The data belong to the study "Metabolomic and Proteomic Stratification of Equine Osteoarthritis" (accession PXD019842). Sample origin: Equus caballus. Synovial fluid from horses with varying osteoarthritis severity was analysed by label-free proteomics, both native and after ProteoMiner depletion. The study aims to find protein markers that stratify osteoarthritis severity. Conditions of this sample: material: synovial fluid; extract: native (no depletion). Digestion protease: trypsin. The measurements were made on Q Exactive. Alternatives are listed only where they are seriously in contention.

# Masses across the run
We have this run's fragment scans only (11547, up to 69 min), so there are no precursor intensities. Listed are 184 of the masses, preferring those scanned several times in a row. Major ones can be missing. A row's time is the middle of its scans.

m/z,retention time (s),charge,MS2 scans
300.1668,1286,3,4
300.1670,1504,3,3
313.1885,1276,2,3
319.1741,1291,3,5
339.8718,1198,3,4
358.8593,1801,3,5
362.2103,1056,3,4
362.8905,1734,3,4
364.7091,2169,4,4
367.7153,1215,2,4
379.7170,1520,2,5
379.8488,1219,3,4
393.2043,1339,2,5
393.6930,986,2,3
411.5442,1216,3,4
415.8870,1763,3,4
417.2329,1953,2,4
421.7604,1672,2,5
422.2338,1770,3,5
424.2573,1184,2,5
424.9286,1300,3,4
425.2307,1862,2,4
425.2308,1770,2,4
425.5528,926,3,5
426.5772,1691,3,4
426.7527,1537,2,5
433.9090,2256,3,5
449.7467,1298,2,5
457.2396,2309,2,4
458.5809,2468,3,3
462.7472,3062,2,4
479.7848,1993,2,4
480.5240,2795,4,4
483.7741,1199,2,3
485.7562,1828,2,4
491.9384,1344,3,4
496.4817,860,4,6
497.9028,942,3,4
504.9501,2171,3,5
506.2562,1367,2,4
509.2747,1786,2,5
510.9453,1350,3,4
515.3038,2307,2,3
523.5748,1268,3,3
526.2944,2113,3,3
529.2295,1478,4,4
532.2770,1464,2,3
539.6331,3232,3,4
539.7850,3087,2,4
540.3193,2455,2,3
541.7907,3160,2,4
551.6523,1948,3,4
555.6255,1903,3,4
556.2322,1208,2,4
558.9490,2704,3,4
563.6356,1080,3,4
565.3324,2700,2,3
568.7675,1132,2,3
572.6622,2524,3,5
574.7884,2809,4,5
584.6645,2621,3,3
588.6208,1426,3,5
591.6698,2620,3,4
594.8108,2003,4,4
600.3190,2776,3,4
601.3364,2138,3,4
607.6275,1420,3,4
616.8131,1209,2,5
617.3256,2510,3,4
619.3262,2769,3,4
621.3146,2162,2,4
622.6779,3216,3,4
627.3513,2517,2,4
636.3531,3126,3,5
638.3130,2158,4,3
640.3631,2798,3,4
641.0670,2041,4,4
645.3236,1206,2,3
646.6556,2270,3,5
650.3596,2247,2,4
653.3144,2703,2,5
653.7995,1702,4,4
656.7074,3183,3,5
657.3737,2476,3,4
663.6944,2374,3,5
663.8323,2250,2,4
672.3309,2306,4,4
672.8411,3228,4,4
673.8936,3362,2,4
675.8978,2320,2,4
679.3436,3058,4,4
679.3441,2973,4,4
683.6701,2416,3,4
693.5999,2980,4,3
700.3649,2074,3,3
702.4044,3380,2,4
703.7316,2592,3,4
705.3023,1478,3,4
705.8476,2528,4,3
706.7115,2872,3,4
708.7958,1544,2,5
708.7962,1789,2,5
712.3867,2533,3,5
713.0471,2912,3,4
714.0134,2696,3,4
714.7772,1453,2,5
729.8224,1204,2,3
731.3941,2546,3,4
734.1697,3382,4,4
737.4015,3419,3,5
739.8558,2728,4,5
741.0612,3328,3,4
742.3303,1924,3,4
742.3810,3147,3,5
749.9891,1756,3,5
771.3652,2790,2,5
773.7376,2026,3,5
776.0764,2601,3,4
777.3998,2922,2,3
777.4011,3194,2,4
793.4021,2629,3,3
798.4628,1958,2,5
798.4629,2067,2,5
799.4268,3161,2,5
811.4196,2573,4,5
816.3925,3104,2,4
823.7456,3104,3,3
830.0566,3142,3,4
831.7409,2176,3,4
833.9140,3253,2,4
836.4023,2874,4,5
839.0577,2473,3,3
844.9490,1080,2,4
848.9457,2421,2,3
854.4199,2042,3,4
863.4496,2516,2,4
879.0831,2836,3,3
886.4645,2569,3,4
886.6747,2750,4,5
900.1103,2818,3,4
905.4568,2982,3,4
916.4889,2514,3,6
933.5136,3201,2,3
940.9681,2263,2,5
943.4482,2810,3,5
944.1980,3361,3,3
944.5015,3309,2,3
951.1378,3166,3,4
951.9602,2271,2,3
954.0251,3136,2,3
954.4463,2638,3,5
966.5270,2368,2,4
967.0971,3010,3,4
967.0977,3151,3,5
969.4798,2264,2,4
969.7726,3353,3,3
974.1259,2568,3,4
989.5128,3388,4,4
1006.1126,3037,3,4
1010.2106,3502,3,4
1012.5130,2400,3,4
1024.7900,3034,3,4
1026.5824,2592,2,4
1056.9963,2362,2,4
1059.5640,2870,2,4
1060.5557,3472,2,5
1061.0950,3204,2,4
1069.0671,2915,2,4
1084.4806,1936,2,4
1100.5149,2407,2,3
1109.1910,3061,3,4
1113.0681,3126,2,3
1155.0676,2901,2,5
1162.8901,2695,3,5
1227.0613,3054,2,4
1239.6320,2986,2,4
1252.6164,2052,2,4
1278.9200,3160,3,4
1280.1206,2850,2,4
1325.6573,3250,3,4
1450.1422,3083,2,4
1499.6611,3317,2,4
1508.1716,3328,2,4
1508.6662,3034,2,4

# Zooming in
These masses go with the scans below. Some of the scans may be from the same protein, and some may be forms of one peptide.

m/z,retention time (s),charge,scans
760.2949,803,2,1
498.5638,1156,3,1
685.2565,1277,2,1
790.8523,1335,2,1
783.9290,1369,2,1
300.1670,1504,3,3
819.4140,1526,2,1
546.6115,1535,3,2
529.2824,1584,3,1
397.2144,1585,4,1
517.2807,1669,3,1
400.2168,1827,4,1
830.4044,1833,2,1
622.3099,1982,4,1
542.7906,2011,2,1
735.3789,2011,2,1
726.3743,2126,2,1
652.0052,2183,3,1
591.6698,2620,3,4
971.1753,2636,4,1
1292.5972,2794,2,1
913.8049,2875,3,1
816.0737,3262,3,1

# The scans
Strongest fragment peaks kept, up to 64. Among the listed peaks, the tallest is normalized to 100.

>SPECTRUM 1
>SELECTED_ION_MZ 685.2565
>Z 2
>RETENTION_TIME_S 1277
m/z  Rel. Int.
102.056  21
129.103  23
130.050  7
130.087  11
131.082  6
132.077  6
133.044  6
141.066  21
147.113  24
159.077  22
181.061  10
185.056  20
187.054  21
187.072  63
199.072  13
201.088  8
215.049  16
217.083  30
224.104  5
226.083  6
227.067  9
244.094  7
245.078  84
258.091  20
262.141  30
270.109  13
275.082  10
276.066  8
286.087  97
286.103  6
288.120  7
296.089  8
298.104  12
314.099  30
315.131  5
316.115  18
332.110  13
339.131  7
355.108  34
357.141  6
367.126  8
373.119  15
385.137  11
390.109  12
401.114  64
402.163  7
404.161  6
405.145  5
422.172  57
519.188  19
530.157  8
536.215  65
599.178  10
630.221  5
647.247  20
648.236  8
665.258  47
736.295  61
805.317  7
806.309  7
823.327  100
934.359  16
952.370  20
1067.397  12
Ranking:
1. C[Carbamidomethyl]AADESAENC[Carbamidomethyl]DK 99%
Interpreted peaks: y1 +K = 147.113, y2 +D = 262.141, y3 +C[Carbamidomethyl] = 422.172, y4 +N = 536.215, y5 +E = 665.258, y6 +A = 736.295, y7 +S = 823.327, y8 +E = 952.370, y9 +D = 1067.397, y1-H2O = 129.103, y1-NH3 = 130.087, y3-H2O = 404.161, y3-NH3 = 405.145, y4-NH3 = 519.188, y5-H2O = 647.247, y5-NH3 = 648.236, y7-H2O = 805.317, y7-NH3 = 806.309, y8-H2O = 934.359, a1 = 133.044, internal-ESA-H2O = 270.109, internal-ESA = 288.120, internal-ADE-H2O = 298.104, internal-DES-H2O = 314.099, internal-AEN = 315.131, internal-ADE = 316.115, internal-DES = 332.110, internal-NC[Carbamidomethyl]D = 390.109, internal-SAEN = 402.163, Imm-E = 102.056

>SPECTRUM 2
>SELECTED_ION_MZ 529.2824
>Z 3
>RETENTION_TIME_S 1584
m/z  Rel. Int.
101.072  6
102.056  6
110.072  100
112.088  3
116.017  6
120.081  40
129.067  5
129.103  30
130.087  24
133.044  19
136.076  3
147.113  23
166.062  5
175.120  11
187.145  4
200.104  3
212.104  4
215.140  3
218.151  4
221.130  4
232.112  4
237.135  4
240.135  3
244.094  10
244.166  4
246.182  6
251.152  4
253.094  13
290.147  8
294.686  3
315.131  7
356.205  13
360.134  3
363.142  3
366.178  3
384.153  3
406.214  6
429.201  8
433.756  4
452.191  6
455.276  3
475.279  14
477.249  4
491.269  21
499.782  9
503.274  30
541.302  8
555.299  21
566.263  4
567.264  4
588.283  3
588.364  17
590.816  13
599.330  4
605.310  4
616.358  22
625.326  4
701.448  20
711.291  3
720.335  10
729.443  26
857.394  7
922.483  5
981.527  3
Ranking:
1. RAQFILHDQAC[Carbamidomethyl]VK 99%
Interpreted peaks: y1 +K = 147.113, y2 +V = 246.182, y3 +C[Carbamidomethyl] = 406.214, y4 +A = 477.249, y5 +Q = 605.310, y6 +D = 720.335, y7 +H = 857.394, y7(2+) = 429.201, b3 +RAQ = 356.205, b4 +F = 503.274, b5 +I = 616.358, b6 +L = 729.443, b7(2+) +H = 433.756, b8 +D = 981.527, b8(2+) = 491.269, b9(2+) +Q = 555.299, b10(2+) +A = 590.816, y1-H2O = 129.103, y1-NH3 = 130.087, y5-NH3 = 588.283, b5-NH3 = 599.330, a4 = 475.279, a5 = 588.364, a6 = 701.448, internal-AQ = 200.104, internal-DQ = 244.094, internal-LH = 251.152, internal-HD = 253.094, internal-DQA = 315.131, internal-QAC[Carbamidomethyl] = 360.134, internal-LHD = 366.178, internal-HDQA = 452.191, Imm-Q = 101.072, Imm-H = 110.072, Imm-R-NH3 = 112.088, Imm-F = 120.081, Imm-C(cam) = 133.044

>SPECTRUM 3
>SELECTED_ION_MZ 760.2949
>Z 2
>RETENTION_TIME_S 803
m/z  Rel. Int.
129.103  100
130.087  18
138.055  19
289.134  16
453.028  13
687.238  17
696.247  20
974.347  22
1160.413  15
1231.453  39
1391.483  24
Ranking:
1. KC[Carbamidomethyl]AADESAENC[Carbamidomethyl]DK + a sodium ion in place of a proton (+21.982 Da) (site open) 40%
2. none of these 60%
Interpreted peaks: y5 = 687.238, y8 +ESA = 974.347, y10 +AD = 1160.413, y11 +A = 1231.453, y12 +C[Carbamidomethyl] = 1391.483, y12(2+) = 696.247, b2 +KC[Carbamidomethyl] = 289.134, y1-H2O = 129.103, y1-NH3 = 130.087

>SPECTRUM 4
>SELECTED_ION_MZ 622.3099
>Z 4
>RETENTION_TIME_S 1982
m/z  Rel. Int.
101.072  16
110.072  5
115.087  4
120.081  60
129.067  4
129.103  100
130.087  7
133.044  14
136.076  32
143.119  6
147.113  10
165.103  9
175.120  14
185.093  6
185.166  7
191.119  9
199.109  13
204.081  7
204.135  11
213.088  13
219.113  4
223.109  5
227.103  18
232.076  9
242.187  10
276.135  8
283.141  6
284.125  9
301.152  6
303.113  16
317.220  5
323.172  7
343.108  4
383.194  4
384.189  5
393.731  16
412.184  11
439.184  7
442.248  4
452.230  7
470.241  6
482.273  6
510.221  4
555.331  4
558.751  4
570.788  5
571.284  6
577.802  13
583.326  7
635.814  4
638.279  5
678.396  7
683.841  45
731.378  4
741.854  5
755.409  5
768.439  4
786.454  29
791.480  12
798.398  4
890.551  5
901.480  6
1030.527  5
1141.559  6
Ranking:
1. LKPEPDAQC[Carbamidomethyl]AAFQEDPD[Dehydrated]KFLGK 35%
2. none of these 65%
Interpreted peaks: y1 +K = 147.113, y2 +G = 204.135, y3 +L = 317.220, y7 = 786.454, y7(2+) = 393.731, y8 +D = 901.480, y9 +E = 1030.527, b2 +LK = 242.187, y1-H2O = 129.103, y1-NH3 = 130.087, y7-H2O = 768.439, y10-NH3 = 1141.559, y10-H2O(2+) = 570.788, y10-NH3(2+) = 571.284, internal-PDA = 284.125, internal-C[Carbamidomethyl]AA = 303.113, internal-PD[Dehydrated]K = 323.172, internal-PDAQ = 412.184, internal-PEPD = 439.184, internal-PD[Dehydrated]KF = 470.241, internal-PEPDA = 510.221, internal-PD[Dehydrated]KFL = 583.326, internal-PEPDAQ = 638.279, Imm-Q = 101.072, Imm-F = 120.081, Imm-C(cam) = 133.044

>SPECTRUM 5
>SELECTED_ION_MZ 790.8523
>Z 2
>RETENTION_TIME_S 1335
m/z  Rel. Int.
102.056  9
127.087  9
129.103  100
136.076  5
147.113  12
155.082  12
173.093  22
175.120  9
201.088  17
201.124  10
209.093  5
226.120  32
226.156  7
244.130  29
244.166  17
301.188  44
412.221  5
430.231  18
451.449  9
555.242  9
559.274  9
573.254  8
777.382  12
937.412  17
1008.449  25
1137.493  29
Ranking:
1. AEDKEAC[Carbamidomethyl]FAEEGPK 99%
Interpreted peaks: y1 +K = 147.113, y2 +P = 244.166, y3 +G = 301.188, y4 +E = 430.231, y5 +E = 559.274, y7 +FA = 777.382, y8 +C[Carbamidomethyl] = 937.412, y9 +A = 1008.449, y10 +E = 1137.493, b2 +AE = 201.088, b5 +DKE = 573.254, y1-H2O = 129.103, y2-H2O = 226.156, y4-H2O = 412.221, b5-H2O = 555.242, a2 = 173.093, internal-GP-CO = 127.087, internal-GP = 155.082, internal-DK = 244.130, Imm-E = 102.056

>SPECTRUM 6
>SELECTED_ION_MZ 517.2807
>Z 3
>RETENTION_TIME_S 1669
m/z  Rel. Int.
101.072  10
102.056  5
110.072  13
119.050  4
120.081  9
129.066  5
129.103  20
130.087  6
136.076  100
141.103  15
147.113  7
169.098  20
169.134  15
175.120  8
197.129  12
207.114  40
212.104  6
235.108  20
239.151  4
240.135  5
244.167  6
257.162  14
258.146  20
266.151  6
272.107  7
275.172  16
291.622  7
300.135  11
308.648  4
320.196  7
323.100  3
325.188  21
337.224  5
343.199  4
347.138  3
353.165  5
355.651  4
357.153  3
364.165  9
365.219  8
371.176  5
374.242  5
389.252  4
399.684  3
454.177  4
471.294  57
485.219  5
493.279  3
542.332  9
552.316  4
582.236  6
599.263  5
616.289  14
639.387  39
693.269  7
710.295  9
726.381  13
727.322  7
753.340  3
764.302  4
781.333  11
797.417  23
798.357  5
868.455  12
Ranking:
1. C[Pyro-carbamidomethyl]KVNNQALPAPVQK 75%
2. none of these 25%
Interpreted peaks: y1 +K = 147.113, y2 +Q = 275.172, y3 +V = 374.242, y4 +P = 471.294, y5 +A = 542.332, y6 +P = 639.387, y6(2+) = 320.196, b2 +C[Pyro-carbamidomethyl]K = 272.107, b3 +V = 371.176, b4 +N = 485.219, b5 +N = 599.263, b5(2+) = 300.135, b6 +Q = 727.322, b6(2+) = 364.165, b7 +A = 798.357, b7(2+) = 399.684, y1-H2O = 129.103, y1-NH3 = 130.087, y2-H2O = 257.162, y2-NH3 = 258.146, b3-H2O = 353.165, b5-NH3 = 582.236, b5-NH3(2+) = 291.622, b6-NH3 = 710.295, b6-NH3(2+) = 355.651, b7-NH3 = 781.333, internal-PAP = 266.151, internal-PVQ = 325.188, internal-NNQ = 357.153, internal-PAPV = 365.219, internal-PAPVQ = 493.279, Imm-Q = 101.072

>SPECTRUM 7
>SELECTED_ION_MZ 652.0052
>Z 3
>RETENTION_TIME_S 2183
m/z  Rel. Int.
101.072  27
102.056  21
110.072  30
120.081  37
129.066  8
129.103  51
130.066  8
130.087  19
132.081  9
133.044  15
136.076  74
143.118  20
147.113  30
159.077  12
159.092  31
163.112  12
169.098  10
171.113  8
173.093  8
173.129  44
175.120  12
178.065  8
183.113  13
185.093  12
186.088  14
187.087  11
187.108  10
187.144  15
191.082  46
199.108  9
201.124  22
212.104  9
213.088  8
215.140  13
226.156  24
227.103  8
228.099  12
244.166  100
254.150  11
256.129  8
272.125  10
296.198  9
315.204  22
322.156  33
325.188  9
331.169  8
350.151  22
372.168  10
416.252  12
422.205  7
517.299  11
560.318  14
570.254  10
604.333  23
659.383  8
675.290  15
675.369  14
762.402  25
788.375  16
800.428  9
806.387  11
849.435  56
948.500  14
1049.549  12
Ranking:
1. YWGQGTLVTVSSASTTAPK 99%
Interpreted peaks: y1 +K = 147.113, y2 +P = 244.166, y3 +A = 315.204, y4 +T = 416.252, y5 +T = 517.299, y6 +S = 604.333, y7 +A = 675.369, y8 +S = 762.402, y9 +S = 849.435, y10 +V = 948.500, y11 +T = 1049.549, b2 +YW = 350.151, b7 = 806.387, y1-H2O = 129.103, y1-NH3 = 130.087, y2-H2O = 226.156, b6-H2O = 675.290, b7-H2O = 788.375, a2 = 322.156, internal-GT = 159.077, internal-AP = 169.098, internal-TA = 173.093, internal-VT-CO = 173.129, internal-VT-H2O = 183.113, internal-GQ = 186.088, internal-VS = 187.108, internal-TL-CO = 187.144, internal-VT = 201.124, internal-TL = 215.140, internal-WGQ = 372.168, Imm-Q = 101.072, Imm-Y = 136.076, Imm-W = 159.092

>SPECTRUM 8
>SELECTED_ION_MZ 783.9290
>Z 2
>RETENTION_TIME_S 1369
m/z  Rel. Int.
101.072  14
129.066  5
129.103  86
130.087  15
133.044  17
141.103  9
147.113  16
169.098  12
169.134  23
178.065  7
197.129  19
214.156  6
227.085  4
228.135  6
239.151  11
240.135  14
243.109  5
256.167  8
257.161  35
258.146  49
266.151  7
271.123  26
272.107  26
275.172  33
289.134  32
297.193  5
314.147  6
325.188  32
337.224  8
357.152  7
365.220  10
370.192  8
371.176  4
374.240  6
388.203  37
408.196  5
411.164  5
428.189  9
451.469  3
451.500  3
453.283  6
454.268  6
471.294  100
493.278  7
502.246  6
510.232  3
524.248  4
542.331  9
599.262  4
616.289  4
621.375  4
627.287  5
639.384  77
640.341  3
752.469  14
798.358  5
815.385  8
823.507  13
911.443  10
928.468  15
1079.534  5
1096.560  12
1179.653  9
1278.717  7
Ranking:
1. C[Carbamidomethyl]KVNNQALPAPVQK 99%
Interpreted peaks: y1 +K = 147.113, y2 +Q = 275.172, y3 +V = 374.240, y4 +P = 471.294, y5 +A = 542.331, y6 +P = 639.384, y7 +L = 752.469, y8 +A = 823.507, y11 +NNQ = 1179.653, y12 +V = 1278.717, b2 +C[Carbamidomethyl]K = 289.134, b3 +V = 388.203, b4 +N = 502.246, b5 +N = 616.289, b7 +QA = 815.385, b7(2+) = 408.196, b8 +L = 928.468, b10 +PA = 1096.560, y1-H2O = 129.103, y1-NH3 = 130.087, y2-H2O = 257.161, y2-NH3 = 258.146, y4-H2O = 453.283, y4-NH3 = 454.268, b2-H2O = 271.123, b2-NH3 = 272.107, b3-H2O = 370.192, b3-NH3 = 371.176, b5-NH3 = 599.262, b7-NH3 = 798.358, b8-NH3 = 911.443, b10-NH3 = 1079.534, a1 = 133.044, internal-PA-CO = 141.103, internal-PA = 169.098, internal-PV-CO = 169.134, internal-PV = 197.129, internal-VQ = 228.135, internal-NQ = 243.109, internal-PAP = 266.151, internal-NQA = 314.147, internal-PVQ = 325.188, internal-NNQ = 357.152, internal-PAPV = 365.220, internal-NNQA = 428.189, internal-PAPVQ = 493.278, Imm-Q = 101.072

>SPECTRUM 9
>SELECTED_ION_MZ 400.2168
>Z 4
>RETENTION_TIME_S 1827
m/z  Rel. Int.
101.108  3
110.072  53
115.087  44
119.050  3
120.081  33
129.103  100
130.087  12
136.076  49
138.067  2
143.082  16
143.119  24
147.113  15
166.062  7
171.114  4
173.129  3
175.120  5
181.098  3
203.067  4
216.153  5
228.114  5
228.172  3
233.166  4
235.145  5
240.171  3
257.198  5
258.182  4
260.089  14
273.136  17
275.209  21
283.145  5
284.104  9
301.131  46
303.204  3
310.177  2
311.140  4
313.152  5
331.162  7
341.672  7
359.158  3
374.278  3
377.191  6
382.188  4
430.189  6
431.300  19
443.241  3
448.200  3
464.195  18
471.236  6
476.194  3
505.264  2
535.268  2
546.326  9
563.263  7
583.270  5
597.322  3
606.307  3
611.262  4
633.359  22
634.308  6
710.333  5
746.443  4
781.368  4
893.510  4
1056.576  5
Ranking:
1. AAVYHYFISDGVKK 99%
Interpreted peaks: y1 +K = 147.113, y2 +K = 275.209, y3 +V = 374.278, y4 +G = 431.300, y4(2+) = 216.153, y5 +D = 546.326, y6 +S = 633.359, y7 +I = 746.443, y8 +F = 893.510, y9 +Y = 1056.576, y10(2+) +H = 597.322, b2 +AA = 143.082, y1-H2O = 129.103, y1-NH3 = 130.087, y2-H2O = 257.198, y2-NH3 = 258.182, a2 = 115.087, internal-AV-CO = 143.119, internal-AV = 171.114, internal-SD = 203.067, internal-VK = 228.172, internal-SDG = 260.089, internal-YH-CO = 273.136, internal-YF-CO = 283.145, internal-YH = 301.131, internal-YF = 311.140, internal-SDGV = 359.158, internal-HYF = 448.200, internal-YHY = 464.195, internal-AVYH = 471.236, internal-VYHY = 563.263, internal-YHYF = 611.262, Imm-K = 101.108, Imm-H = 110.072, Imm-F = 120.081, Imm-Y = 136.076

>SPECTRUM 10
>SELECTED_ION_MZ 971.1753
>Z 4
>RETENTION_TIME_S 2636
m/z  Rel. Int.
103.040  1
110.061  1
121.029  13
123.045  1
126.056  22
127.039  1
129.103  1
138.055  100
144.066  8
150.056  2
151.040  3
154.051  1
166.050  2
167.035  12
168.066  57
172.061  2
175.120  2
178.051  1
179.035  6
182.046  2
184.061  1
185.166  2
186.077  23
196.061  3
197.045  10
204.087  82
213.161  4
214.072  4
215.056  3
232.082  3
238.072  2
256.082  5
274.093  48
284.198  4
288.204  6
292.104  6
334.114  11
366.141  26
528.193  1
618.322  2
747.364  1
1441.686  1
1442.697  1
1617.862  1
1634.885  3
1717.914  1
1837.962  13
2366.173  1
Ranking:
1. VLAITYLN[Glycan:HexNAc5Hex4NeuAc2]ESQDLR at M+1 90%
Interpreted peaks: y1 +R = 175.120, y2 +L = 288.204, y5 +SQD = 618.322, y6 +E = 747.364, b2 +VL = 213.161, b3 +A = 284.198, a2 = 185.166, ox HexNAc fragment = 138.055, ox HexNAc fragment = 144.066, ox HexNAc-2H2O = 168.066, ox HexNAc-H2O = 186.077, ox HexNAc = 204.087, ox NeuAc-H2O = 274.093, ox NeuAc = 292.104, ox HexHexNAc = 366.141, ox Hex2HexNAc = 528.193, Y0 = 1634.885, Y1 = 1837.962

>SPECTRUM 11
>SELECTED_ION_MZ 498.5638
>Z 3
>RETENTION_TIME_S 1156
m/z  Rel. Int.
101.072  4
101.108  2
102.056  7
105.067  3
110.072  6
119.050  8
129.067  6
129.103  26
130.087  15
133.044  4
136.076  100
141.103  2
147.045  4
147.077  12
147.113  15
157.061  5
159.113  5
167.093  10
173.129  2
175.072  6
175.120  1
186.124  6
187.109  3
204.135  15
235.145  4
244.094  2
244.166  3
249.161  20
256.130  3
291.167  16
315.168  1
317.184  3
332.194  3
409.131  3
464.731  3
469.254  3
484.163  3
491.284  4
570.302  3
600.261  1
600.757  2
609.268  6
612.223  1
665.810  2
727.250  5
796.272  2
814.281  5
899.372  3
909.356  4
Ranking:
1. YIC[Carbamidomethyl]EH[Carbamidomethyl]QDSISGK 55%
2. YIC[Carbamidomethyl]EHQD[Carbamidomethyl]SISGK 15%
3. none of these 30%
Interpreted peaks for the leading candidate: y1 +K = 147.113, y2 +G = 204.135, y3 +S = 291.167, y5 +SI = 491.284, y8(2+) +H[Carbamidomethyl]QD = 464.731, y10(2+) +C[Carbamidomethyl]E = 609.268, y11(2+) +I = 665.810, y1-H2O = 129.103, y1-NH3 = 130.087, y2-H2O = 186.124, y2-NH3 = 187.109, y10-H2O(2+) = 600.261, y10-NH3(2+) = 600.757, a2 = 249.161, internal-QD = 244.094, internal-C[Carbamidomethyl]EH[Carbamidomethyl] = 484.163, internal-C[Carbamidomethyl]EH[Carbamidomethyl]Q = 612.223, Imm-Q = 101.072, Imm-K = 101.108, Imm-E = 102.056, Imm-H = 110.072, Imm-C(cam) = 133.044, Imm-Y = 136.076

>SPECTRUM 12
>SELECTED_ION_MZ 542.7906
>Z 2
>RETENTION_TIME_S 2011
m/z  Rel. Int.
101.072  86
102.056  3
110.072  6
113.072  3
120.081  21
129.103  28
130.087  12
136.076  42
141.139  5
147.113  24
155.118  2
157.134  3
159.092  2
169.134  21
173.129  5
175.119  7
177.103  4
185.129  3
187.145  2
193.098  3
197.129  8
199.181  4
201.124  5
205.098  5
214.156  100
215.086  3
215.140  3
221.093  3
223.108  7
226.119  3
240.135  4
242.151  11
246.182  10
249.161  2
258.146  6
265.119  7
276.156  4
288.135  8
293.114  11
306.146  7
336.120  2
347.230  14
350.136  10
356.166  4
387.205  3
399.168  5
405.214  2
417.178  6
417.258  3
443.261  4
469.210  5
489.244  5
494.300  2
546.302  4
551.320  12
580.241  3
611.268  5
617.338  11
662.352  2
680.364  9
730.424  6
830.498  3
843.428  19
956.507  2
Ranking:
1. [Carbamidomethyl]-ALYEGFTVK 85%
2. none of these 15%
Interpreted peaks: y1 +K = 147.113, y2 +V = 246.182, y3 +T = 347.230, y4 +F = 494.300, y5 +G = 551.320, y6 +E = 680.364, y7 +Y = 843.428, y8 +L = 956.507, b2 +[Carbamidomethyl]-AL = 242.151, b3 +Y = 405.214, y1-H2O = 129.103, y1-NH3 = 130.087, y6-H2O = 662.352, b3-H2O = 387.205, a1 = 101.072, a2 = 214.156, internal-TV-CO = 173.129, internal-GF-CO = 177.103, internal-TV = 201.124, internal-GF = 205.098, internal-YE-CO = 265.119, internal-GFT-H2O = 288.135, internal-YE = 293.114, internal-GFT = 306.146, internal-YEG = 350.136, Imm-E = 102.056, Imm-F = 120.081, Imm-Y = 136.076

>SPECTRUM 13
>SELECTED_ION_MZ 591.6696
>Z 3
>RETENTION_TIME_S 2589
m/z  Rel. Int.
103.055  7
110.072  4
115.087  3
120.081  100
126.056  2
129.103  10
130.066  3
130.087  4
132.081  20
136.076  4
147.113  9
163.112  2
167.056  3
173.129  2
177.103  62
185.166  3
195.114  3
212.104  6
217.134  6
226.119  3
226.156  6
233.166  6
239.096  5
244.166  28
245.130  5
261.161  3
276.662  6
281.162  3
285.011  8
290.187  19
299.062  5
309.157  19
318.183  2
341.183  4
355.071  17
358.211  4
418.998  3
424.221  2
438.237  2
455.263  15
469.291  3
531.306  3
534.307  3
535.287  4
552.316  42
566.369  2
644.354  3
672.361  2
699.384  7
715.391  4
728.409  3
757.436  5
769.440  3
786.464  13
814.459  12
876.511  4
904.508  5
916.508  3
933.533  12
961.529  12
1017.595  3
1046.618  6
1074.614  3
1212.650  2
Ranking: unknown

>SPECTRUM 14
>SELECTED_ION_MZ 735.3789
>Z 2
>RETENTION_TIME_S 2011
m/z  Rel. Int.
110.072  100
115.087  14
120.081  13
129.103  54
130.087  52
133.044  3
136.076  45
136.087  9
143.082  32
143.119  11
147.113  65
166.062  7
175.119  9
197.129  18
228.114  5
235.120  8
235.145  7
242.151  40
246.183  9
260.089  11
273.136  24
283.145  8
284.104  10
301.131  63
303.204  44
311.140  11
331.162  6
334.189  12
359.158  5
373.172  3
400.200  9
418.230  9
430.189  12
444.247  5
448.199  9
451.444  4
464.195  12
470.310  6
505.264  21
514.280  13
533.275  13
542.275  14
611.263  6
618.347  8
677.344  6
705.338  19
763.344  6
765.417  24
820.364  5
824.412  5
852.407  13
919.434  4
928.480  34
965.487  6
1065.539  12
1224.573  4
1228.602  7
Compared with scan 9, the neutral mass is about 128.09 Da lighter. The peaks in common include that scan's b2 and y1. Moved by the same mass: scan 9's y3 to 246.183 (y2 here), y4 to 303.204 (y3 here), y5 to 418.230 (y4 here), y6 to 505.264 (y5 here), y7 to 618.347 (y6 here).
Ranking:
1. AAVYHYFISDGVK 99%
Interpreted peaks: y1 +K = 147.113, y2 +V = 246.183, y3 +G = 303.204, y4 +D = 418.230, y5 +S = 505.264, y6 +I = 618.347, y7 +F = 765.417, y8 +Y = 928.480, y9 +H = 1065.539, y9(2+) = 533.275, y10 +Y = 1228.602, b2 +AA = 143.082, b3 +V = 242.151, b5 +YH = 542.275, b6 +Y = 705.338, b7 +F = 852.407, b8 +I = 965.487, b11 +SDG = 1224.573, y1-H2O = 129.103, y1-NH3 = 130.087, a2 = 115.087, a5 = 514.280, a6 = 677.344, a7 = 824.412, internal-SDG = 260.089, internal-YH-CO = 273.136, internal-YF-CO = 283.145, internal-YH = 301.131, internal-YF = 311.140, internal-SDGV = 359.158, internal-ISDG = 373.172, internal-VYH = 400.200, internal-HYF = 448.199, internal-YHY = 464.195, internal-YHYF = 611.263, Imm-H = 110.072, Imm-F = 120.081, Imm-Y = 136.076

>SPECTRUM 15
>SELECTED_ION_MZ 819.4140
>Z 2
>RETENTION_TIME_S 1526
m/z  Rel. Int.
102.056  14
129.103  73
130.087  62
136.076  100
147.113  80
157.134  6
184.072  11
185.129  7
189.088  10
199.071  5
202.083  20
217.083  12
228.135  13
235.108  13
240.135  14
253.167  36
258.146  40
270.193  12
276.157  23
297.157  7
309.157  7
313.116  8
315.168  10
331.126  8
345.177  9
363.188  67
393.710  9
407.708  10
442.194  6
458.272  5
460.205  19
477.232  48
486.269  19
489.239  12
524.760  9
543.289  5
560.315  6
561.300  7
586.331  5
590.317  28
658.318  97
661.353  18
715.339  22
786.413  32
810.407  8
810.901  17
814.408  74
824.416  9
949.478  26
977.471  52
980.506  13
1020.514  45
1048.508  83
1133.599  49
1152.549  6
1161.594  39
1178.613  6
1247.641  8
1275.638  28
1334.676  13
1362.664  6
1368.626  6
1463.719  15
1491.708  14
Ranking:
1. LRSEGDGVYALNSEK 99%
Interpreted peaks: y1 +K = 147.113, y2 +E = 276.157, y3 +S = 363.188, y4 +N = 477.232, y5 +L = 590.317, y6 +A = 661.353, y7 +Y = 824.416, y9 +GV = 980.506, y11 +GD = 1152.549, y13 +SE = 1368.626, b2 +LR = 270.193, b4 +SE = 486.269, b5 +G = 543.289, b6 +D = 658.318, b7 +G = 715.339, b8 +V = 814.408, b8(2+) = 407.708, b9 +Y = 977.471, b9(2+) = 489.239, b10 +A = 1048.508, b10(2+) = 524.760, b11 +L = 1161.594, b12 +N = 1275.638, b13 +S = 1362.664, b14 +E = 1491.708, y1-H2O = 129.103, y1-NH3 = 130.087, y2-H2O = 258.146, y3-H2O = 345.177, y4-NH3 = 460.205, b2-NH3 = 253.167, a4 = 458.272, a8 = 786.413, a9 = 949.478, a10 = 1020.514, a11 = 1133.599, a12 = 1247.641, a13 = 1334.676, a14 = 1463.719, precursor-H2O(2+) = 810.407, precursor-NH3(2+) = 810.901, internal-AL-CO = 157.134, internal-NS-H2O = 184.072, internal-AL = 185.129, internal-SE-CO = 189.088, internal-SE-H2O = 199.071, internal-NS = 202.083, internal-SE = 217.083, internal-LN = 228.135, internal-YA = 235.108, internal-LNS-H2O = 297.157, internal-NSE-H2O = 313.116, internal-LNS = 315.168, internal-NSE = 331.126, Imm-E = 102.056, Imm-Y = 136.076

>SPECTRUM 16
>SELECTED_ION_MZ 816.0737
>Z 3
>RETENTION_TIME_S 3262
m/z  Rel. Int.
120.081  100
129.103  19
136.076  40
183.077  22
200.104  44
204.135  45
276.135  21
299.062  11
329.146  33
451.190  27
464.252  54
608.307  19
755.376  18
Ranking:
1. AQEIFGSDENLVFQLFGSPYGK 90%
Interpreted peaks: y2 +GK = 204.135, y4 +PY = 464.252, y6 +GS = 608.307, y7 +F = 755.376, b2 +AQ = 200.104, b3 +E = 329.146, y1-H2O = 129.103, b2-NH3 = 183.077, internal-FQ = 276.135, Imm-F = 120.081, Imm-Y = 136.076

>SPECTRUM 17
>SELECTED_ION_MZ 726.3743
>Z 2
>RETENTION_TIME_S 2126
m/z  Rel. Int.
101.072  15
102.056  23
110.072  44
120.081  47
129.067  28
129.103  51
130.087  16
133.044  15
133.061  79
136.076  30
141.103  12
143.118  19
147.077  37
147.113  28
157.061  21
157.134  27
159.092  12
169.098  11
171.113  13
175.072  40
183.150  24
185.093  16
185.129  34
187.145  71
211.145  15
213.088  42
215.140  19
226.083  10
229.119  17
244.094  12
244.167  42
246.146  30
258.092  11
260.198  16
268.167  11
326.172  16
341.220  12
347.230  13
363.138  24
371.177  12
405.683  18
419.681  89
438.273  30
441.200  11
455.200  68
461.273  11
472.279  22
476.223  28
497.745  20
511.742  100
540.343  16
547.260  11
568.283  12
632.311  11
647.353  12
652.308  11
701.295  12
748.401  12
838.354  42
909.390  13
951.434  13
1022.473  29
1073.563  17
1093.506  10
Ranking:
1. LPC[Carbamidomethyl]SENHLALALN 99%
Interpreted peaks: y1 +N = 133.061, y2 +L = 246.146, b2 +LP = 211.145, b3 +C[Carbamidomethyl] = 371.177, b6 +SEN = 701.295, b7 +H = 838.354, b7(2+) = 419.681, b8 +L = 951.434, b8(2+) = 476.223, b9 +A = 1022.473, b9(2+) = 511.742, b10(2+) +L = 568.283, y2-NH3 = 229.119, a2 = 183.150, Imm-E = 102.056, Imm-H = 110.072, Imm-C(cam) = 133.044

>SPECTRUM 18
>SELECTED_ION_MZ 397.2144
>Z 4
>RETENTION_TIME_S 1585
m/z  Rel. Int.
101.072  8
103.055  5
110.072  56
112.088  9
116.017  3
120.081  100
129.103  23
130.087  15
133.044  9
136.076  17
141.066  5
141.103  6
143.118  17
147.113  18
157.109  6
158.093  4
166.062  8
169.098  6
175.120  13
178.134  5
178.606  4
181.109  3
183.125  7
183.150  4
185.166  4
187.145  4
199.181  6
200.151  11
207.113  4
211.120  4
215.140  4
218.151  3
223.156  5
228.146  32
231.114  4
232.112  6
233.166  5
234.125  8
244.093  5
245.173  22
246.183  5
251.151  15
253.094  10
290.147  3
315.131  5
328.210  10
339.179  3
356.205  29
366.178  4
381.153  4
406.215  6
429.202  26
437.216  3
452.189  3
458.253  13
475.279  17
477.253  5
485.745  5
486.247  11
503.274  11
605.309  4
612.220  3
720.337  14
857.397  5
Same neutral mass as scan 2, at another charge and at about the same time. The peaks in common include that scan's y1, y2, y3, y4, y5, y6, y7 and y7(2+).
Ranking:
1. RAQFILHDQAC[Carbamidomethyl]VK 99%
Interpreted peaks: y1 +K = 147.113, y2 +V = 246.183, y3 +C[Carbamidomethyl] = 406.215, y4 +A = 477.253, y5 +Q = 605.309, y6 +D = 720.337, y7 +H = 857.397, y7(2+) = 429.202, y8(2+) +L = 485.745, b2 +RA = 228.146, b3 +Q = 356.205, b3(2+) = 178.606, b4 +F = 503.274, y1-H2O = 129.103, y1-NH3 = 130.087, b2-NH3 = 211.120, b3-NH3 = 339.179, b4-NH3 = 486.247, a2 = 200.151, a3 = 328.210, a4 = 475.279, internal-LH-CO = 223.156, internal-DQ = 244.093, internal-LH = 251.151, internal-HD = 253.094, internal-DQA = 315.131, internal-LHD = 366.178, internal-HDQ = 381.153, internal-HDQA = 452.189, Imm-Q = 101.072, Imm-H = 110.072, Imm-R-NH3 = 112.088, Imm-F = 120.081, Imm-C(cam) = 133.044

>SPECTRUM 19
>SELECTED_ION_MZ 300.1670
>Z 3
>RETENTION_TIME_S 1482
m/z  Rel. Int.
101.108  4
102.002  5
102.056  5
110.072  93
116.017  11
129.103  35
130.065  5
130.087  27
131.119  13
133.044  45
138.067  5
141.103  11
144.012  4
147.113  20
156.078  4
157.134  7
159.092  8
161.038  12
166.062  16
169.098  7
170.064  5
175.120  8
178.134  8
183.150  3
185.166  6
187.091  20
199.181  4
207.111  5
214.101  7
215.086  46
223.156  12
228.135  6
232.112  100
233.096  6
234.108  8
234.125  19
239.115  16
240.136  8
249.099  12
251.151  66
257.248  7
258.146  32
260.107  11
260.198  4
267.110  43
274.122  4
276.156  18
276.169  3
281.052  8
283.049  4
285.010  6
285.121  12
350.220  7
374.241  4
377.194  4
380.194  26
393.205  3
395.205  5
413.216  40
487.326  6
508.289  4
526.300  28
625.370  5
Ranking:
1. LC[Carbamidomethyl]VLHEK 99%
Interpreted peaks: y1 +K = 147.113, y2 +E = 276.156, y3 +H = 413.216, y3(2+) = 207.111, y4 +L = 526.300, y5 +V = 625.370, y6(2+) +C[Carbamidomethyl] = 393.205, b2 +LC[Carbamidomethyl] = 274.122, y1-H2O = 129.103, y1-NH3 = 130.087, y2-H2O = 258.146, y3-H2O = 395.205, y4-H2O = 508.289, internal-VLH = 350.220, internal-LHE = 380.194, Imm-K = 101.108, Imm-E = 102.056, Imm-H = 110.072, Imm-C(cam) = 133.044

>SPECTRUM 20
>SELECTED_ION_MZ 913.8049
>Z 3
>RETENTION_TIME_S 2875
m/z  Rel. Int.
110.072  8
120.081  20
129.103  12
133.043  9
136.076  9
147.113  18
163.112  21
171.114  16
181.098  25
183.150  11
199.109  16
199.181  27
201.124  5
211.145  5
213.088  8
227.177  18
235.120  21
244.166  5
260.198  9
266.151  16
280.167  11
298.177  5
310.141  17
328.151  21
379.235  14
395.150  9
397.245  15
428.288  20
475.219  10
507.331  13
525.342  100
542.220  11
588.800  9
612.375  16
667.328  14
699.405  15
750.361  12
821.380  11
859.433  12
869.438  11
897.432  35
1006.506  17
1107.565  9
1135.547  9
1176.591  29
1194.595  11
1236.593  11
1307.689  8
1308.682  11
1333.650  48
Ranking:
1. LLEPHC[Carbamidomethyl]FPLSLVPTEFC[Carbamidomethyl]SSPPALK 99%
Interpreted peaks: y1 +K = 147.113, y2 +L = 260.198, y4 +PA = 428.288, y5 +P = 525.342, y6 +S = 612.375, y7 +S = 699.405, y8 +C[Carbamidomethyl] = 859.433, y9 +F = 1006.506, y10 +E = 1135.547, y11 +T = 1236.593, y12 +P = 1333.650, y12(2+) = 667.328, b2 +LL = 227.177, b6 = 750.361, b7 +F = 897.432, b9 +PL = 1107.565, b10 +S = 1194.595, b11 +L = 1307.689, y1-H2O = 129.103, y6-NH3(2+) = 298.177, b10-H2O = 1176.591, b10-H2O(2+) = 588.800, a2 = 199.181, a7 = 869.438, internal-PT-CO = 171.114, internal-PT-H2O = 181.098, internal-PL-CO = 183.150, internal-PT = 199.109, internal-LS = 201.124, internal-PL = 211.145, internal-PH = 235.120, internal-PPA = 266.151, internal-PTE-H2O = 310.141, internal-PTE = 328.151, internal-PPAL = 379.235, internal-PHC[Carbamidomethyl] = 395.150, internal-SLVP = 397.245, internal-PTEF = 475.219, internal-PHC[Carbamidomethyl]F = 542.220, Imm-H = 110.072, Imm-F = 120.081, Imm-C(cam) = 133.043, b11+i = 1308.682

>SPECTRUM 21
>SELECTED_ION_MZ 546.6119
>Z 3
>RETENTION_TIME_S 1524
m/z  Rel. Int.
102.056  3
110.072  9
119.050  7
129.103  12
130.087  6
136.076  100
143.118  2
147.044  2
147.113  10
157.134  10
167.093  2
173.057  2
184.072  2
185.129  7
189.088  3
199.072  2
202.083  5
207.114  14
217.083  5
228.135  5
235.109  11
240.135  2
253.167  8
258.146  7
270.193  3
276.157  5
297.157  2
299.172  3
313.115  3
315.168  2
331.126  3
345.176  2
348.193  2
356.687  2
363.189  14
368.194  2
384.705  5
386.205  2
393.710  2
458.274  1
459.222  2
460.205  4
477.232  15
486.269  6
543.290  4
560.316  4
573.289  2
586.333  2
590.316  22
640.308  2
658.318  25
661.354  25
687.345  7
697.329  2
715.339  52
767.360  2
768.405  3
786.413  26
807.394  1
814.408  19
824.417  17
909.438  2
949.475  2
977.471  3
Same neutral mass as scan 15, at another charge and at about the same time. Recurring here: scan 15's b9, y1, y2, y3, y4, y5, y6 and y7.
Ranking:
1. LRSEGDGVYALNSEK 99%
Interpreted peaks: y1 +K = 147.113, y2 +E = 276.157, y3 +S = 363.189, y4 +N = 477.232, y5 +L = 590.316, y6 +A = 661.354, y7 +Y = 824.417, b2 +LR = 270.193, b4 +SE = 486.269, b5 +G = 543.290, b6 +D = 658.318, b7 +G = 715.339, b8 +V = 814.408, b9 +Y = 977.471, y1-H2O = 129.103, y1-NH3 = 130.087, y2-H2O = 258.146, y3-H2O = 345.176, y4-H2O = 459.222, y4-NH3 = 460.205, y5-NH3 = 573.289, y7-NH3 = 807.394, b2-NH3 = 253.167, b6-H2O = 640.308, b7-H2O = 697.329, a4 = 458.274, a7 = 687.345, a8 = 786.413, a9 = 949.475, internal-AL-CO = 157.134, internal-GD = 173.057, internal-NS-H2O = 184.072, internal-AL = 185.129, internal-SE-CO = 189.088, internal-SE-H2O = 199.072, internal-NS = 202.083, internal-YA-CO = 207.114, internal-SE = 217.083, internal-LN = 228.135, internal-YA = 235.109, internal-LNS-H2O = 297.157, internal-ALN = 299.172, internal-NSE-H2O = 313.115, internal-LNS = 315.168, internal-NSE = 331.126, internal-YAL = 348.193, internal-ALNS = 386.205, Imm-E = 102.056, Imm-Y = 136.076

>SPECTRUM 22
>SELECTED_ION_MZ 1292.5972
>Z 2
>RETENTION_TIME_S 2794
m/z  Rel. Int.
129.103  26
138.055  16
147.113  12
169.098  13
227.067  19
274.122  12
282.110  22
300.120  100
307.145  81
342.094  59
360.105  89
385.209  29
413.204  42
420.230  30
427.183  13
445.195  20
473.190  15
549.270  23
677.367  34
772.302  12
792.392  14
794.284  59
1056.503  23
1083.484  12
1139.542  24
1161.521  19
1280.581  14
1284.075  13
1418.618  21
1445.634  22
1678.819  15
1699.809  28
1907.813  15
Ranking:
1. EDDLPSDLPALAADFAEDKEIC[Carbamidomethyl]K and a sodium ion in place of a proton (+21.982 Da), position not fixed by the fragments 90%
Interpreted peaks: y1 +K = 147.113, y2 +C[Carbamidomethyl] = 307.145, y3 +I = 420.230, y4 +E = 549.270, y5 +K = 677.367, y6 +D = 792.392, y9 +FAE = 1139.542, y12 +AAD[Cation:Na] = 1418.618, y15 +PAL = 1699.809, y19(2+) = 1056.503, b3 +EDD = 360.105, b4 +L = 473.190, b7 +PSD = 772.302, b14 = 1445.634, b18 = 1907.813, y1-H2O = 129.103, b2-H2O = 227.067, b3-H2O = 342.094, a4 = 445.195, precursor-NH3(2+) = 1284.075, internal-PA = 169.098, internal-IC[Carbamidomethyl] = 274.122, internal-PSD-H2O = 282.110, internal-PSD = 300.120, internal-DLPS = 413.204

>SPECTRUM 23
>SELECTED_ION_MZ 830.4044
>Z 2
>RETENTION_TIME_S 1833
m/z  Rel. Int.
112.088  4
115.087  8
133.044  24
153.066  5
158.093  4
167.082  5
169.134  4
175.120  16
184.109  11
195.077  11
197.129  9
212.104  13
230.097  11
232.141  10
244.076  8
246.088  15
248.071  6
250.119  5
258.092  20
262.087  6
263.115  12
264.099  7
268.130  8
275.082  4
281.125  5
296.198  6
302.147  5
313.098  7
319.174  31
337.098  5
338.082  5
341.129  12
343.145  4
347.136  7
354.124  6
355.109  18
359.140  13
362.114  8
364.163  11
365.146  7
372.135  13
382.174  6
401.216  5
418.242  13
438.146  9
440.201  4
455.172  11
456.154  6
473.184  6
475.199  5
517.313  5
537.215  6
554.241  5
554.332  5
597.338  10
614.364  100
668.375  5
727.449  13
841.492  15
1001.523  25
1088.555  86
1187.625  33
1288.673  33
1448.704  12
Ranking:
1. NPC[Carbamidomethyl]TVSC[Carbamidomethyl]NIPVVSGR 99%
Interpreted peaks: y1 +R = 175.120, y2 +G = 232.141, y3 +S = 319.174, y4 +V = 418.242, y5 +V = 517.313, y6 +P = 614.364, y7 +I = 727.449, y8 +N = 841.492, y9 +C[Carbamidomethyl] = 1001.523, y10 +S = 1088.555, y11 +V = 1187.625, y12 +T = 1288.673, y13 +C[Carbamidomethyl] = 1448.704, b2 +NP = 212.104, b3 +C[Carbamidomethyl] = 372.135, b4 +T = 473.184, y1-NH3 = 158.093, y3-NH3 = 302.147, y4-NH3 = 401.216, y6-NH3 = 597.338, b2-NH3 = 195.077, b3-H2O = 354.124, b3-NH3 = 355.109, b4-H2O = 455.172, b4-NH3 = 456.154, b5-H2O = 554.241, a2 = 184.109, internal-PV-CO = 169.134, internal-PV = 197.129, internal-PC[Carbamidomethyl]-CO = 230.097, internal-C[Carbamidomethyl]T-H2O = 244.076, internal-SC[Carbamidomethyl] = 248.071, internal-PC[Carbamidomethyl] = 258.092, internal-C[Carbamidomethyl]T = 262.087, internal-C[Carbamidomethyl]N = 275.082, internal-PVV = 296.198, internal-PC[Carbamidomethyl]T-H2O = 341.129, internal-PC[Carbamidomethyl]T = 359.140, internal-SC[Carbamidomethyl]N = 362.114, internal-SC[Carbamidomethyl]NI = 475.199, Imm-R-NH3 = 112.088, Imm-C(cam) = 133.044

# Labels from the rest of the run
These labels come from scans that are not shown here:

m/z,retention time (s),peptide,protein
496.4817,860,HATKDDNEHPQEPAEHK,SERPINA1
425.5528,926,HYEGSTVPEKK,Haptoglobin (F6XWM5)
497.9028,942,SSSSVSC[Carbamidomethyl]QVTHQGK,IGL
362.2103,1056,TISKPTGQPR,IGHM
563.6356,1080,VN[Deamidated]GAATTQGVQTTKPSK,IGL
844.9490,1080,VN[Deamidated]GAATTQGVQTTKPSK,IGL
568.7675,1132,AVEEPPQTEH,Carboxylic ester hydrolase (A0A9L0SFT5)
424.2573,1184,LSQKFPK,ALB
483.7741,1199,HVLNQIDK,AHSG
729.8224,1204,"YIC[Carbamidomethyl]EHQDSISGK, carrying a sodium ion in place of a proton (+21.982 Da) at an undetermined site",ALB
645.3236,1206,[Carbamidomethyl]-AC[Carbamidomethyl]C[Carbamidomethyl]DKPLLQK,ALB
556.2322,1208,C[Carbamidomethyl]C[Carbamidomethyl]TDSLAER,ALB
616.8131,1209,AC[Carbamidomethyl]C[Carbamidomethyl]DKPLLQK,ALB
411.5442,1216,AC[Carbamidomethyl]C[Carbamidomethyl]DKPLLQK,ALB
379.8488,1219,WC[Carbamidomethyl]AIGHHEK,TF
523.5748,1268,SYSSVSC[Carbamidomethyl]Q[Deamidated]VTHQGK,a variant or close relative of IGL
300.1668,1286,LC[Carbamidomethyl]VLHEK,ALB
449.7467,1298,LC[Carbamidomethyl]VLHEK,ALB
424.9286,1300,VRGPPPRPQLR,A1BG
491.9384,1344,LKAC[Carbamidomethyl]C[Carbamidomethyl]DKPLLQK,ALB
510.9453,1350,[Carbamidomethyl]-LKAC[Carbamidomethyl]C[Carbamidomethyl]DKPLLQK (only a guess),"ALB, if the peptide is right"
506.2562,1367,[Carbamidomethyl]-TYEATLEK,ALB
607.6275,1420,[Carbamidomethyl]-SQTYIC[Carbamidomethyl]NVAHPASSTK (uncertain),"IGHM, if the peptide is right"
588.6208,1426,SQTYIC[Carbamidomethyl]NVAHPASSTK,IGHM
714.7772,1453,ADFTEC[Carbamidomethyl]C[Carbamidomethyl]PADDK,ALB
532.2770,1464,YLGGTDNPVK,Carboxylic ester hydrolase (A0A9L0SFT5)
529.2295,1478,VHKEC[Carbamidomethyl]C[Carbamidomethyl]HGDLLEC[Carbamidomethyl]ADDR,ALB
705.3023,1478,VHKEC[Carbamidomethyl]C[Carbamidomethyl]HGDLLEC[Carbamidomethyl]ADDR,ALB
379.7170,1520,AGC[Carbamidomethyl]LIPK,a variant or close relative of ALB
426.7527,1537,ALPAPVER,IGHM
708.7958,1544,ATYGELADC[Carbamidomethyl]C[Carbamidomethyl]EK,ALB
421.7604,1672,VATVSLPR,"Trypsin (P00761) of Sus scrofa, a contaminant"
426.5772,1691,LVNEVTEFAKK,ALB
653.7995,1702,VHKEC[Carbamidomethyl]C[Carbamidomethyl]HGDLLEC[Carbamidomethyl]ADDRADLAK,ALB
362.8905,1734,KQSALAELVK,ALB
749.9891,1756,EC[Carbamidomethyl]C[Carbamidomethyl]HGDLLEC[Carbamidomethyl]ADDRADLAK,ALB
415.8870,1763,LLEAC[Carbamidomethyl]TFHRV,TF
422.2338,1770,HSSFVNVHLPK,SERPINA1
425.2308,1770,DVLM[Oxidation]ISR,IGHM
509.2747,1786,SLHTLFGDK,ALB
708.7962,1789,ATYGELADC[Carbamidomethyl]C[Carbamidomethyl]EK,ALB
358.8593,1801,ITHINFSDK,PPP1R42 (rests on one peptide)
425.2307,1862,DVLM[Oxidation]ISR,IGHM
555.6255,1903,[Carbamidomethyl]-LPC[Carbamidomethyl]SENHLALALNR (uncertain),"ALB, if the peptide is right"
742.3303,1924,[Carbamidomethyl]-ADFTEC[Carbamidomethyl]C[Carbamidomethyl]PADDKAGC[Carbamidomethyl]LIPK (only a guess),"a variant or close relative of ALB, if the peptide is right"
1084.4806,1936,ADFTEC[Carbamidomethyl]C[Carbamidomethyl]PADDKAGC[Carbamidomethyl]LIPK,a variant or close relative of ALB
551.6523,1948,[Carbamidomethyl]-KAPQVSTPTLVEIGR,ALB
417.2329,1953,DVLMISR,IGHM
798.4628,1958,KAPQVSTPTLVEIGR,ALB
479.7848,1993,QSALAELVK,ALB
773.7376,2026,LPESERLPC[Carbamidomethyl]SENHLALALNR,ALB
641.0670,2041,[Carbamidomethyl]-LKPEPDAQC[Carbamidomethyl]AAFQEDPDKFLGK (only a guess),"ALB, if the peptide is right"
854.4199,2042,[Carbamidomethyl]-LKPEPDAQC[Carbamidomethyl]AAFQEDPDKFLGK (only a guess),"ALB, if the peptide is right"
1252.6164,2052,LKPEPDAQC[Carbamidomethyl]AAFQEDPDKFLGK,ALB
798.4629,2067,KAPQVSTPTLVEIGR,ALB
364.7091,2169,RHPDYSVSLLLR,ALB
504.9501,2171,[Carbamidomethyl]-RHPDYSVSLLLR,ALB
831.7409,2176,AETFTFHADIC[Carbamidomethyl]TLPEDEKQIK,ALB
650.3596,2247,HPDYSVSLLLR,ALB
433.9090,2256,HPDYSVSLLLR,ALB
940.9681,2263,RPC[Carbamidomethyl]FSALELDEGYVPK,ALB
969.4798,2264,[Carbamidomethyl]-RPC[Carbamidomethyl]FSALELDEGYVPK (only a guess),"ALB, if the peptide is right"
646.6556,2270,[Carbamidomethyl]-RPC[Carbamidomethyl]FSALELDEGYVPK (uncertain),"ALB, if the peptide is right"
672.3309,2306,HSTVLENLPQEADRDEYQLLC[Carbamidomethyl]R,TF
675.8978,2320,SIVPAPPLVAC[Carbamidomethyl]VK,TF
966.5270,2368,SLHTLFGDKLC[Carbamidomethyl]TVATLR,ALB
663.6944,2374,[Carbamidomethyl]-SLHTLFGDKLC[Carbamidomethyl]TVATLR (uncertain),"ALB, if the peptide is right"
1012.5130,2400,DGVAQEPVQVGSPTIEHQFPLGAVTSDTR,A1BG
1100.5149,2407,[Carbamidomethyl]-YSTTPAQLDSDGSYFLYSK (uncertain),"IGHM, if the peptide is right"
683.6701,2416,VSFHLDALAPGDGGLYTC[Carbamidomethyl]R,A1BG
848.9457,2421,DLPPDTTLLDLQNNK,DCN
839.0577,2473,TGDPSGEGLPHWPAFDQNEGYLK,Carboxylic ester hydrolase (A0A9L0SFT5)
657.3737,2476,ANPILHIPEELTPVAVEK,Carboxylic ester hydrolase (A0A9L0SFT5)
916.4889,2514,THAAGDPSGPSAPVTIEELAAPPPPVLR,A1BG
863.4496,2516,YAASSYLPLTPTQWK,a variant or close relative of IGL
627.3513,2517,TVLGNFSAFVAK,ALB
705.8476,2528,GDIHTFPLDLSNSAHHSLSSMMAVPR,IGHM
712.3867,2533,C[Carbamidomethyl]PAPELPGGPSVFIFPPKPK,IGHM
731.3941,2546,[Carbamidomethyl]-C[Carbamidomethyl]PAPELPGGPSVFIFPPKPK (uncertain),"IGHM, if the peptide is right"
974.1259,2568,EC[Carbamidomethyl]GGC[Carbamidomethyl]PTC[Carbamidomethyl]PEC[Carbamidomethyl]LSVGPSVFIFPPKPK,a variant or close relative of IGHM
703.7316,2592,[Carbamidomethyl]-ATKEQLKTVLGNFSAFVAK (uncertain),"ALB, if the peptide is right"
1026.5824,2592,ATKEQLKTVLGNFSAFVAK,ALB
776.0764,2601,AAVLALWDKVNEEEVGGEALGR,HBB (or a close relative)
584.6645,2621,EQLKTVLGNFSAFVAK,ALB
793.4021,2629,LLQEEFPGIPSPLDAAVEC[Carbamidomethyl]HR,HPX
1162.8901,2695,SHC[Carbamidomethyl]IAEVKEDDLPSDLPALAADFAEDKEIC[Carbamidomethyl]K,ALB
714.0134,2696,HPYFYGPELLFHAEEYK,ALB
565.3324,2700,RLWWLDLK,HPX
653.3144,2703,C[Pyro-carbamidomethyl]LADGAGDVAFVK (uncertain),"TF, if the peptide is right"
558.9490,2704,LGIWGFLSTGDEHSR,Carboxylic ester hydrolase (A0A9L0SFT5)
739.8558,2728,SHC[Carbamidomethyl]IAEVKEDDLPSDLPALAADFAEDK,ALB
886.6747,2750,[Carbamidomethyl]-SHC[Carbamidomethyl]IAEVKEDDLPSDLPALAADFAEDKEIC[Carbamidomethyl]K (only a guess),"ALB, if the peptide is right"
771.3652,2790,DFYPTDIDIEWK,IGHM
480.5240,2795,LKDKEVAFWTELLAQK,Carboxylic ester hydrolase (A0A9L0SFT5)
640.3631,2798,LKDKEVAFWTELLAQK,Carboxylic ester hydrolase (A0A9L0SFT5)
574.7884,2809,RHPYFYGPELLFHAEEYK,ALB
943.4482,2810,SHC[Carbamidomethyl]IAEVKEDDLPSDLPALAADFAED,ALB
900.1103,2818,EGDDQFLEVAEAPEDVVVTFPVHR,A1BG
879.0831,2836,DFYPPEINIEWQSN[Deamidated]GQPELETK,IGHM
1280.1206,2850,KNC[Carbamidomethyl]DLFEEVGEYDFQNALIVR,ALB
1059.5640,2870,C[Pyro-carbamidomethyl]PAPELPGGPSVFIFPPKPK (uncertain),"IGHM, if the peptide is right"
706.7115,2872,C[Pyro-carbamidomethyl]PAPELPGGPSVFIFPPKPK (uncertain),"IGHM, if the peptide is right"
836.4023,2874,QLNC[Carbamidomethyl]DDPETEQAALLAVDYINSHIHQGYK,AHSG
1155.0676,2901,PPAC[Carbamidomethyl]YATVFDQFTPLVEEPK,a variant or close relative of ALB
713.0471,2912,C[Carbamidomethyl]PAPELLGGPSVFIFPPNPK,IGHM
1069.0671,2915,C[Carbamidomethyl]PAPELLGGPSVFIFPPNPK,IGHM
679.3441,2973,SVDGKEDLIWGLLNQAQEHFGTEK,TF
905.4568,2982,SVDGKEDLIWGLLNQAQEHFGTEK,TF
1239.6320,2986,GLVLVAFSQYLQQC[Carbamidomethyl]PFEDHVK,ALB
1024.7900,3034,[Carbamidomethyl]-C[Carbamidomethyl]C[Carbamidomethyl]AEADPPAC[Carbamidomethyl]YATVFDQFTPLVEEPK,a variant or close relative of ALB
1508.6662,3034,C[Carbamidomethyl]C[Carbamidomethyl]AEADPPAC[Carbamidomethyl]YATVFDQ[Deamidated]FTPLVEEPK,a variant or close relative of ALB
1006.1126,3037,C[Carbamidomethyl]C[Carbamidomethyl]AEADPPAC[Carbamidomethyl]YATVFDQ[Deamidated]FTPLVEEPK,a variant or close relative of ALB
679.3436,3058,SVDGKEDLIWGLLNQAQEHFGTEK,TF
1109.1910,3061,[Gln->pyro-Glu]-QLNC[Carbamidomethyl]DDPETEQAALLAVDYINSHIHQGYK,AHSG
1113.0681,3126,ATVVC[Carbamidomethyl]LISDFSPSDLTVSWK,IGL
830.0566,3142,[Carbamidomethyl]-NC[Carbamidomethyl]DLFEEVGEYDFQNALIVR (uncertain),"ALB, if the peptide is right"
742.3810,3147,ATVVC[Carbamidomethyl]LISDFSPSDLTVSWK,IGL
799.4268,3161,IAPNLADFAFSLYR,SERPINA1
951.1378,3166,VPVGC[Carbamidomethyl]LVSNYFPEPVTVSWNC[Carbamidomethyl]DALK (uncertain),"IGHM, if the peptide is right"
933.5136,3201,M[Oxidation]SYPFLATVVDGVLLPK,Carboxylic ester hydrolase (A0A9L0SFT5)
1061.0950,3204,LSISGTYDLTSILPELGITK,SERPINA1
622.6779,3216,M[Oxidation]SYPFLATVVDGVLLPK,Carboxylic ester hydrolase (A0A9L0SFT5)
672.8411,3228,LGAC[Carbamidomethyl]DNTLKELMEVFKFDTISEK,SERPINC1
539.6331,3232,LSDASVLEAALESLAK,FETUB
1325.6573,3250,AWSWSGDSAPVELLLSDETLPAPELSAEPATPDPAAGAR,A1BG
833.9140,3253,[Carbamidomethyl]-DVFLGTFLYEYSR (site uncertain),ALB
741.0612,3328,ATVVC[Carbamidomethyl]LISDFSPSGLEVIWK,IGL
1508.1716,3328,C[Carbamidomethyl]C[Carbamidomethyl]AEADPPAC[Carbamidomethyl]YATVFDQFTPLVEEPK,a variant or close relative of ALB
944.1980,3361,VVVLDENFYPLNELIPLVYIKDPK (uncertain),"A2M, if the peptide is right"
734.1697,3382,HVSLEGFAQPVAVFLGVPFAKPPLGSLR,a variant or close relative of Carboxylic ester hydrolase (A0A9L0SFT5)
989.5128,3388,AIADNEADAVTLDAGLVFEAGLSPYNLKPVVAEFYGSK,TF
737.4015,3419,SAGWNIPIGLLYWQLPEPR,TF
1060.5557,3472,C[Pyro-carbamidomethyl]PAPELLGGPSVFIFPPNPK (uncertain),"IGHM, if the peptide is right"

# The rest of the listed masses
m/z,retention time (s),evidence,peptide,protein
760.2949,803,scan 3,KC[Carbamidomethyl]AADESAENC[Carbamidomethyl]DK with a sodium ion in place of a proton (+21.982 Da); the site is not settled (only a guess),"ALB, if the peptide is right"
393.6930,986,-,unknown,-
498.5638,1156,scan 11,YIC[Carbamidomethyl]EH[Carbamidomethyl]QDSISGK (uncertain),"ALB, if the peptide is right"
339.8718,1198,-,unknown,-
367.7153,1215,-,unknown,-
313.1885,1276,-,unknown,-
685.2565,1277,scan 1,C[Carbamidomethyl]AADESAENC[Carbamidomethyl]DK,ALB
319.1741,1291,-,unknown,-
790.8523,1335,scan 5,AEDKEAC[Carbamidomethyl]FAEEGPK,a variant or close relative of ALB
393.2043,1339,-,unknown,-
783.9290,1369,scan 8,C[Carbamidomethyl]KVNNQALPAPVQK,a variant or close relative of IGHM
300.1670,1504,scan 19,LC[Carbamidomethyl]VLHEK,ALB
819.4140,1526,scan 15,LRSEGDGVYALNSEK,Haptoglobin (F6XWM5)
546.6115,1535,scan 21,LRSEGDGVYALNSEK,Haptoglobin (F6XWM5)
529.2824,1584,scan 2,RAQFILHDQAC[Carbamidomethyl]VK,a variant or close relative of Complement C3 (A0A9L0RG95)
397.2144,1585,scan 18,RAQFILHDQAC[Carbamidomethyl]VK,a variant or close relative of Complement C3 (A0A9L0RG95)
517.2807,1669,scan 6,C[Pyro-carbamidomethyl]KVNNQALPAPVQK (uncertain),"a variant or close relative of IGHM, if the peptide is right"
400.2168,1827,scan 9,AAVYHYFISDGVKK,Complement C3 (A0A9L0RG95)
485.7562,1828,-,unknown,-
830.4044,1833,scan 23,NPC[Carbamidomethyl]TVSC[Carbamidomethyl]NIPVVSGR,FGB
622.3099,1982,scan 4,LKPEPDAQC[Carbamidomethyl]AAFQEDPD[Dehydrated]KFLGK (only a guess),"ALB, if the peptide is right"
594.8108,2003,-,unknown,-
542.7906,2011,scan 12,[Carbamidomethyl]-ALYEGFTVK,FGB
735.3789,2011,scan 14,AAVYHYFISDGVK,Complement C3 (A0A9L0RG95)
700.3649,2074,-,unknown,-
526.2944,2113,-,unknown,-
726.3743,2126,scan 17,LPC[Carbamidomethyl]SENHLALALN,ALB
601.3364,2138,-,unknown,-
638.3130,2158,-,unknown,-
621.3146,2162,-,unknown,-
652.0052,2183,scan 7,YWGQGTLVTVSSASTTAPK,IGHM
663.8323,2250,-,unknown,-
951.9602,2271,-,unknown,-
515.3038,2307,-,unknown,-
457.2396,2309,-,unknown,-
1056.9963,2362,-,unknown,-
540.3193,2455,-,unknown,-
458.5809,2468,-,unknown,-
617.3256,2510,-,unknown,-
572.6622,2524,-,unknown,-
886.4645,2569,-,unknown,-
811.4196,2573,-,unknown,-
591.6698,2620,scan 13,unknown,-
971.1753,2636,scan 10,VLAITYLN[Glycan:HexNAc5Hex4NeuAc2]ESQDLR at M+1,hrg
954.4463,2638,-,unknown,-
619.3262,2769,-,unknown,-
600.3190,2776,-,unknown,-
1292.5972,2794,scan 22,EDDLPSDLPALAADFAEDKEIC[Carbamidomethyl]K + a sodium ion in place of a proton (+21.982 Da) (site open),ALB
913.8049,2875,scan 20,LLEPHC[Carbamidomethyl]FPLSLVPTEFC[Carbamidomethyl]SSPPALK,Complement component C7 (A0A9L0TLN0)
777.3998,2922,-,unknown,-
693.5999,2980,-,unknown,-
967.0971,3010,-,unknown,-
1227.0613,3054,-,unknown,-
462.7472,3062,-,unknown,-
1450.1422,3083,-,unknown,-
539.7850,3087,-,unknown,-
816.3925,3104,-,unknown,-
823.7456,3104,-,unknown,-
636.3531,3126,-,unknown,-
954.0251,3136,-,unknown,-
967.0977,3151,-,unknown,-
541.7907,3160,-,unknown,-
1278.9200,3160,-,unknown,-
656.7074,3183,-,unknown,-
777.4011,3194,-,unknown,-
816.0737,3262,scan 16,AQEIFGSDENLVFQLFGSPYGK,Transferrin (F6PKE1)
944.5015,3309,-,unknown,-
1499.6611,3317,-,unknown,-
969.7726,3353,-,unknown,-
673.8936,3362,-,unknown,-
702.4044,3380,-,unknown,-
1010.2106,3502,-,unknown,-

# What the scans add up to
- Scans 1, 5, 17, 19 and 22: 5 peptides of Albumin (ALB, P35747) or of its close relatives. Scans 3, 4 and 11 may belong here too.
- Scans 2, 9, 14 and 18: 3 peptides of Complement C3 (C3, A0A9L0RG95) or of its close relatives.
- Scans 7 and 8: 2 peptides of Immunoglobulin heavy constant mu (IGHM, A0A5F5PLA4) or of its close relatives. Scan 6 may belong here too.
- Scans 12 and 23: 2 peptides of Fibrinogen beta chain (FGB, F6PH38). These scans cover residues 229-243 and 358-366 of its 495 residues.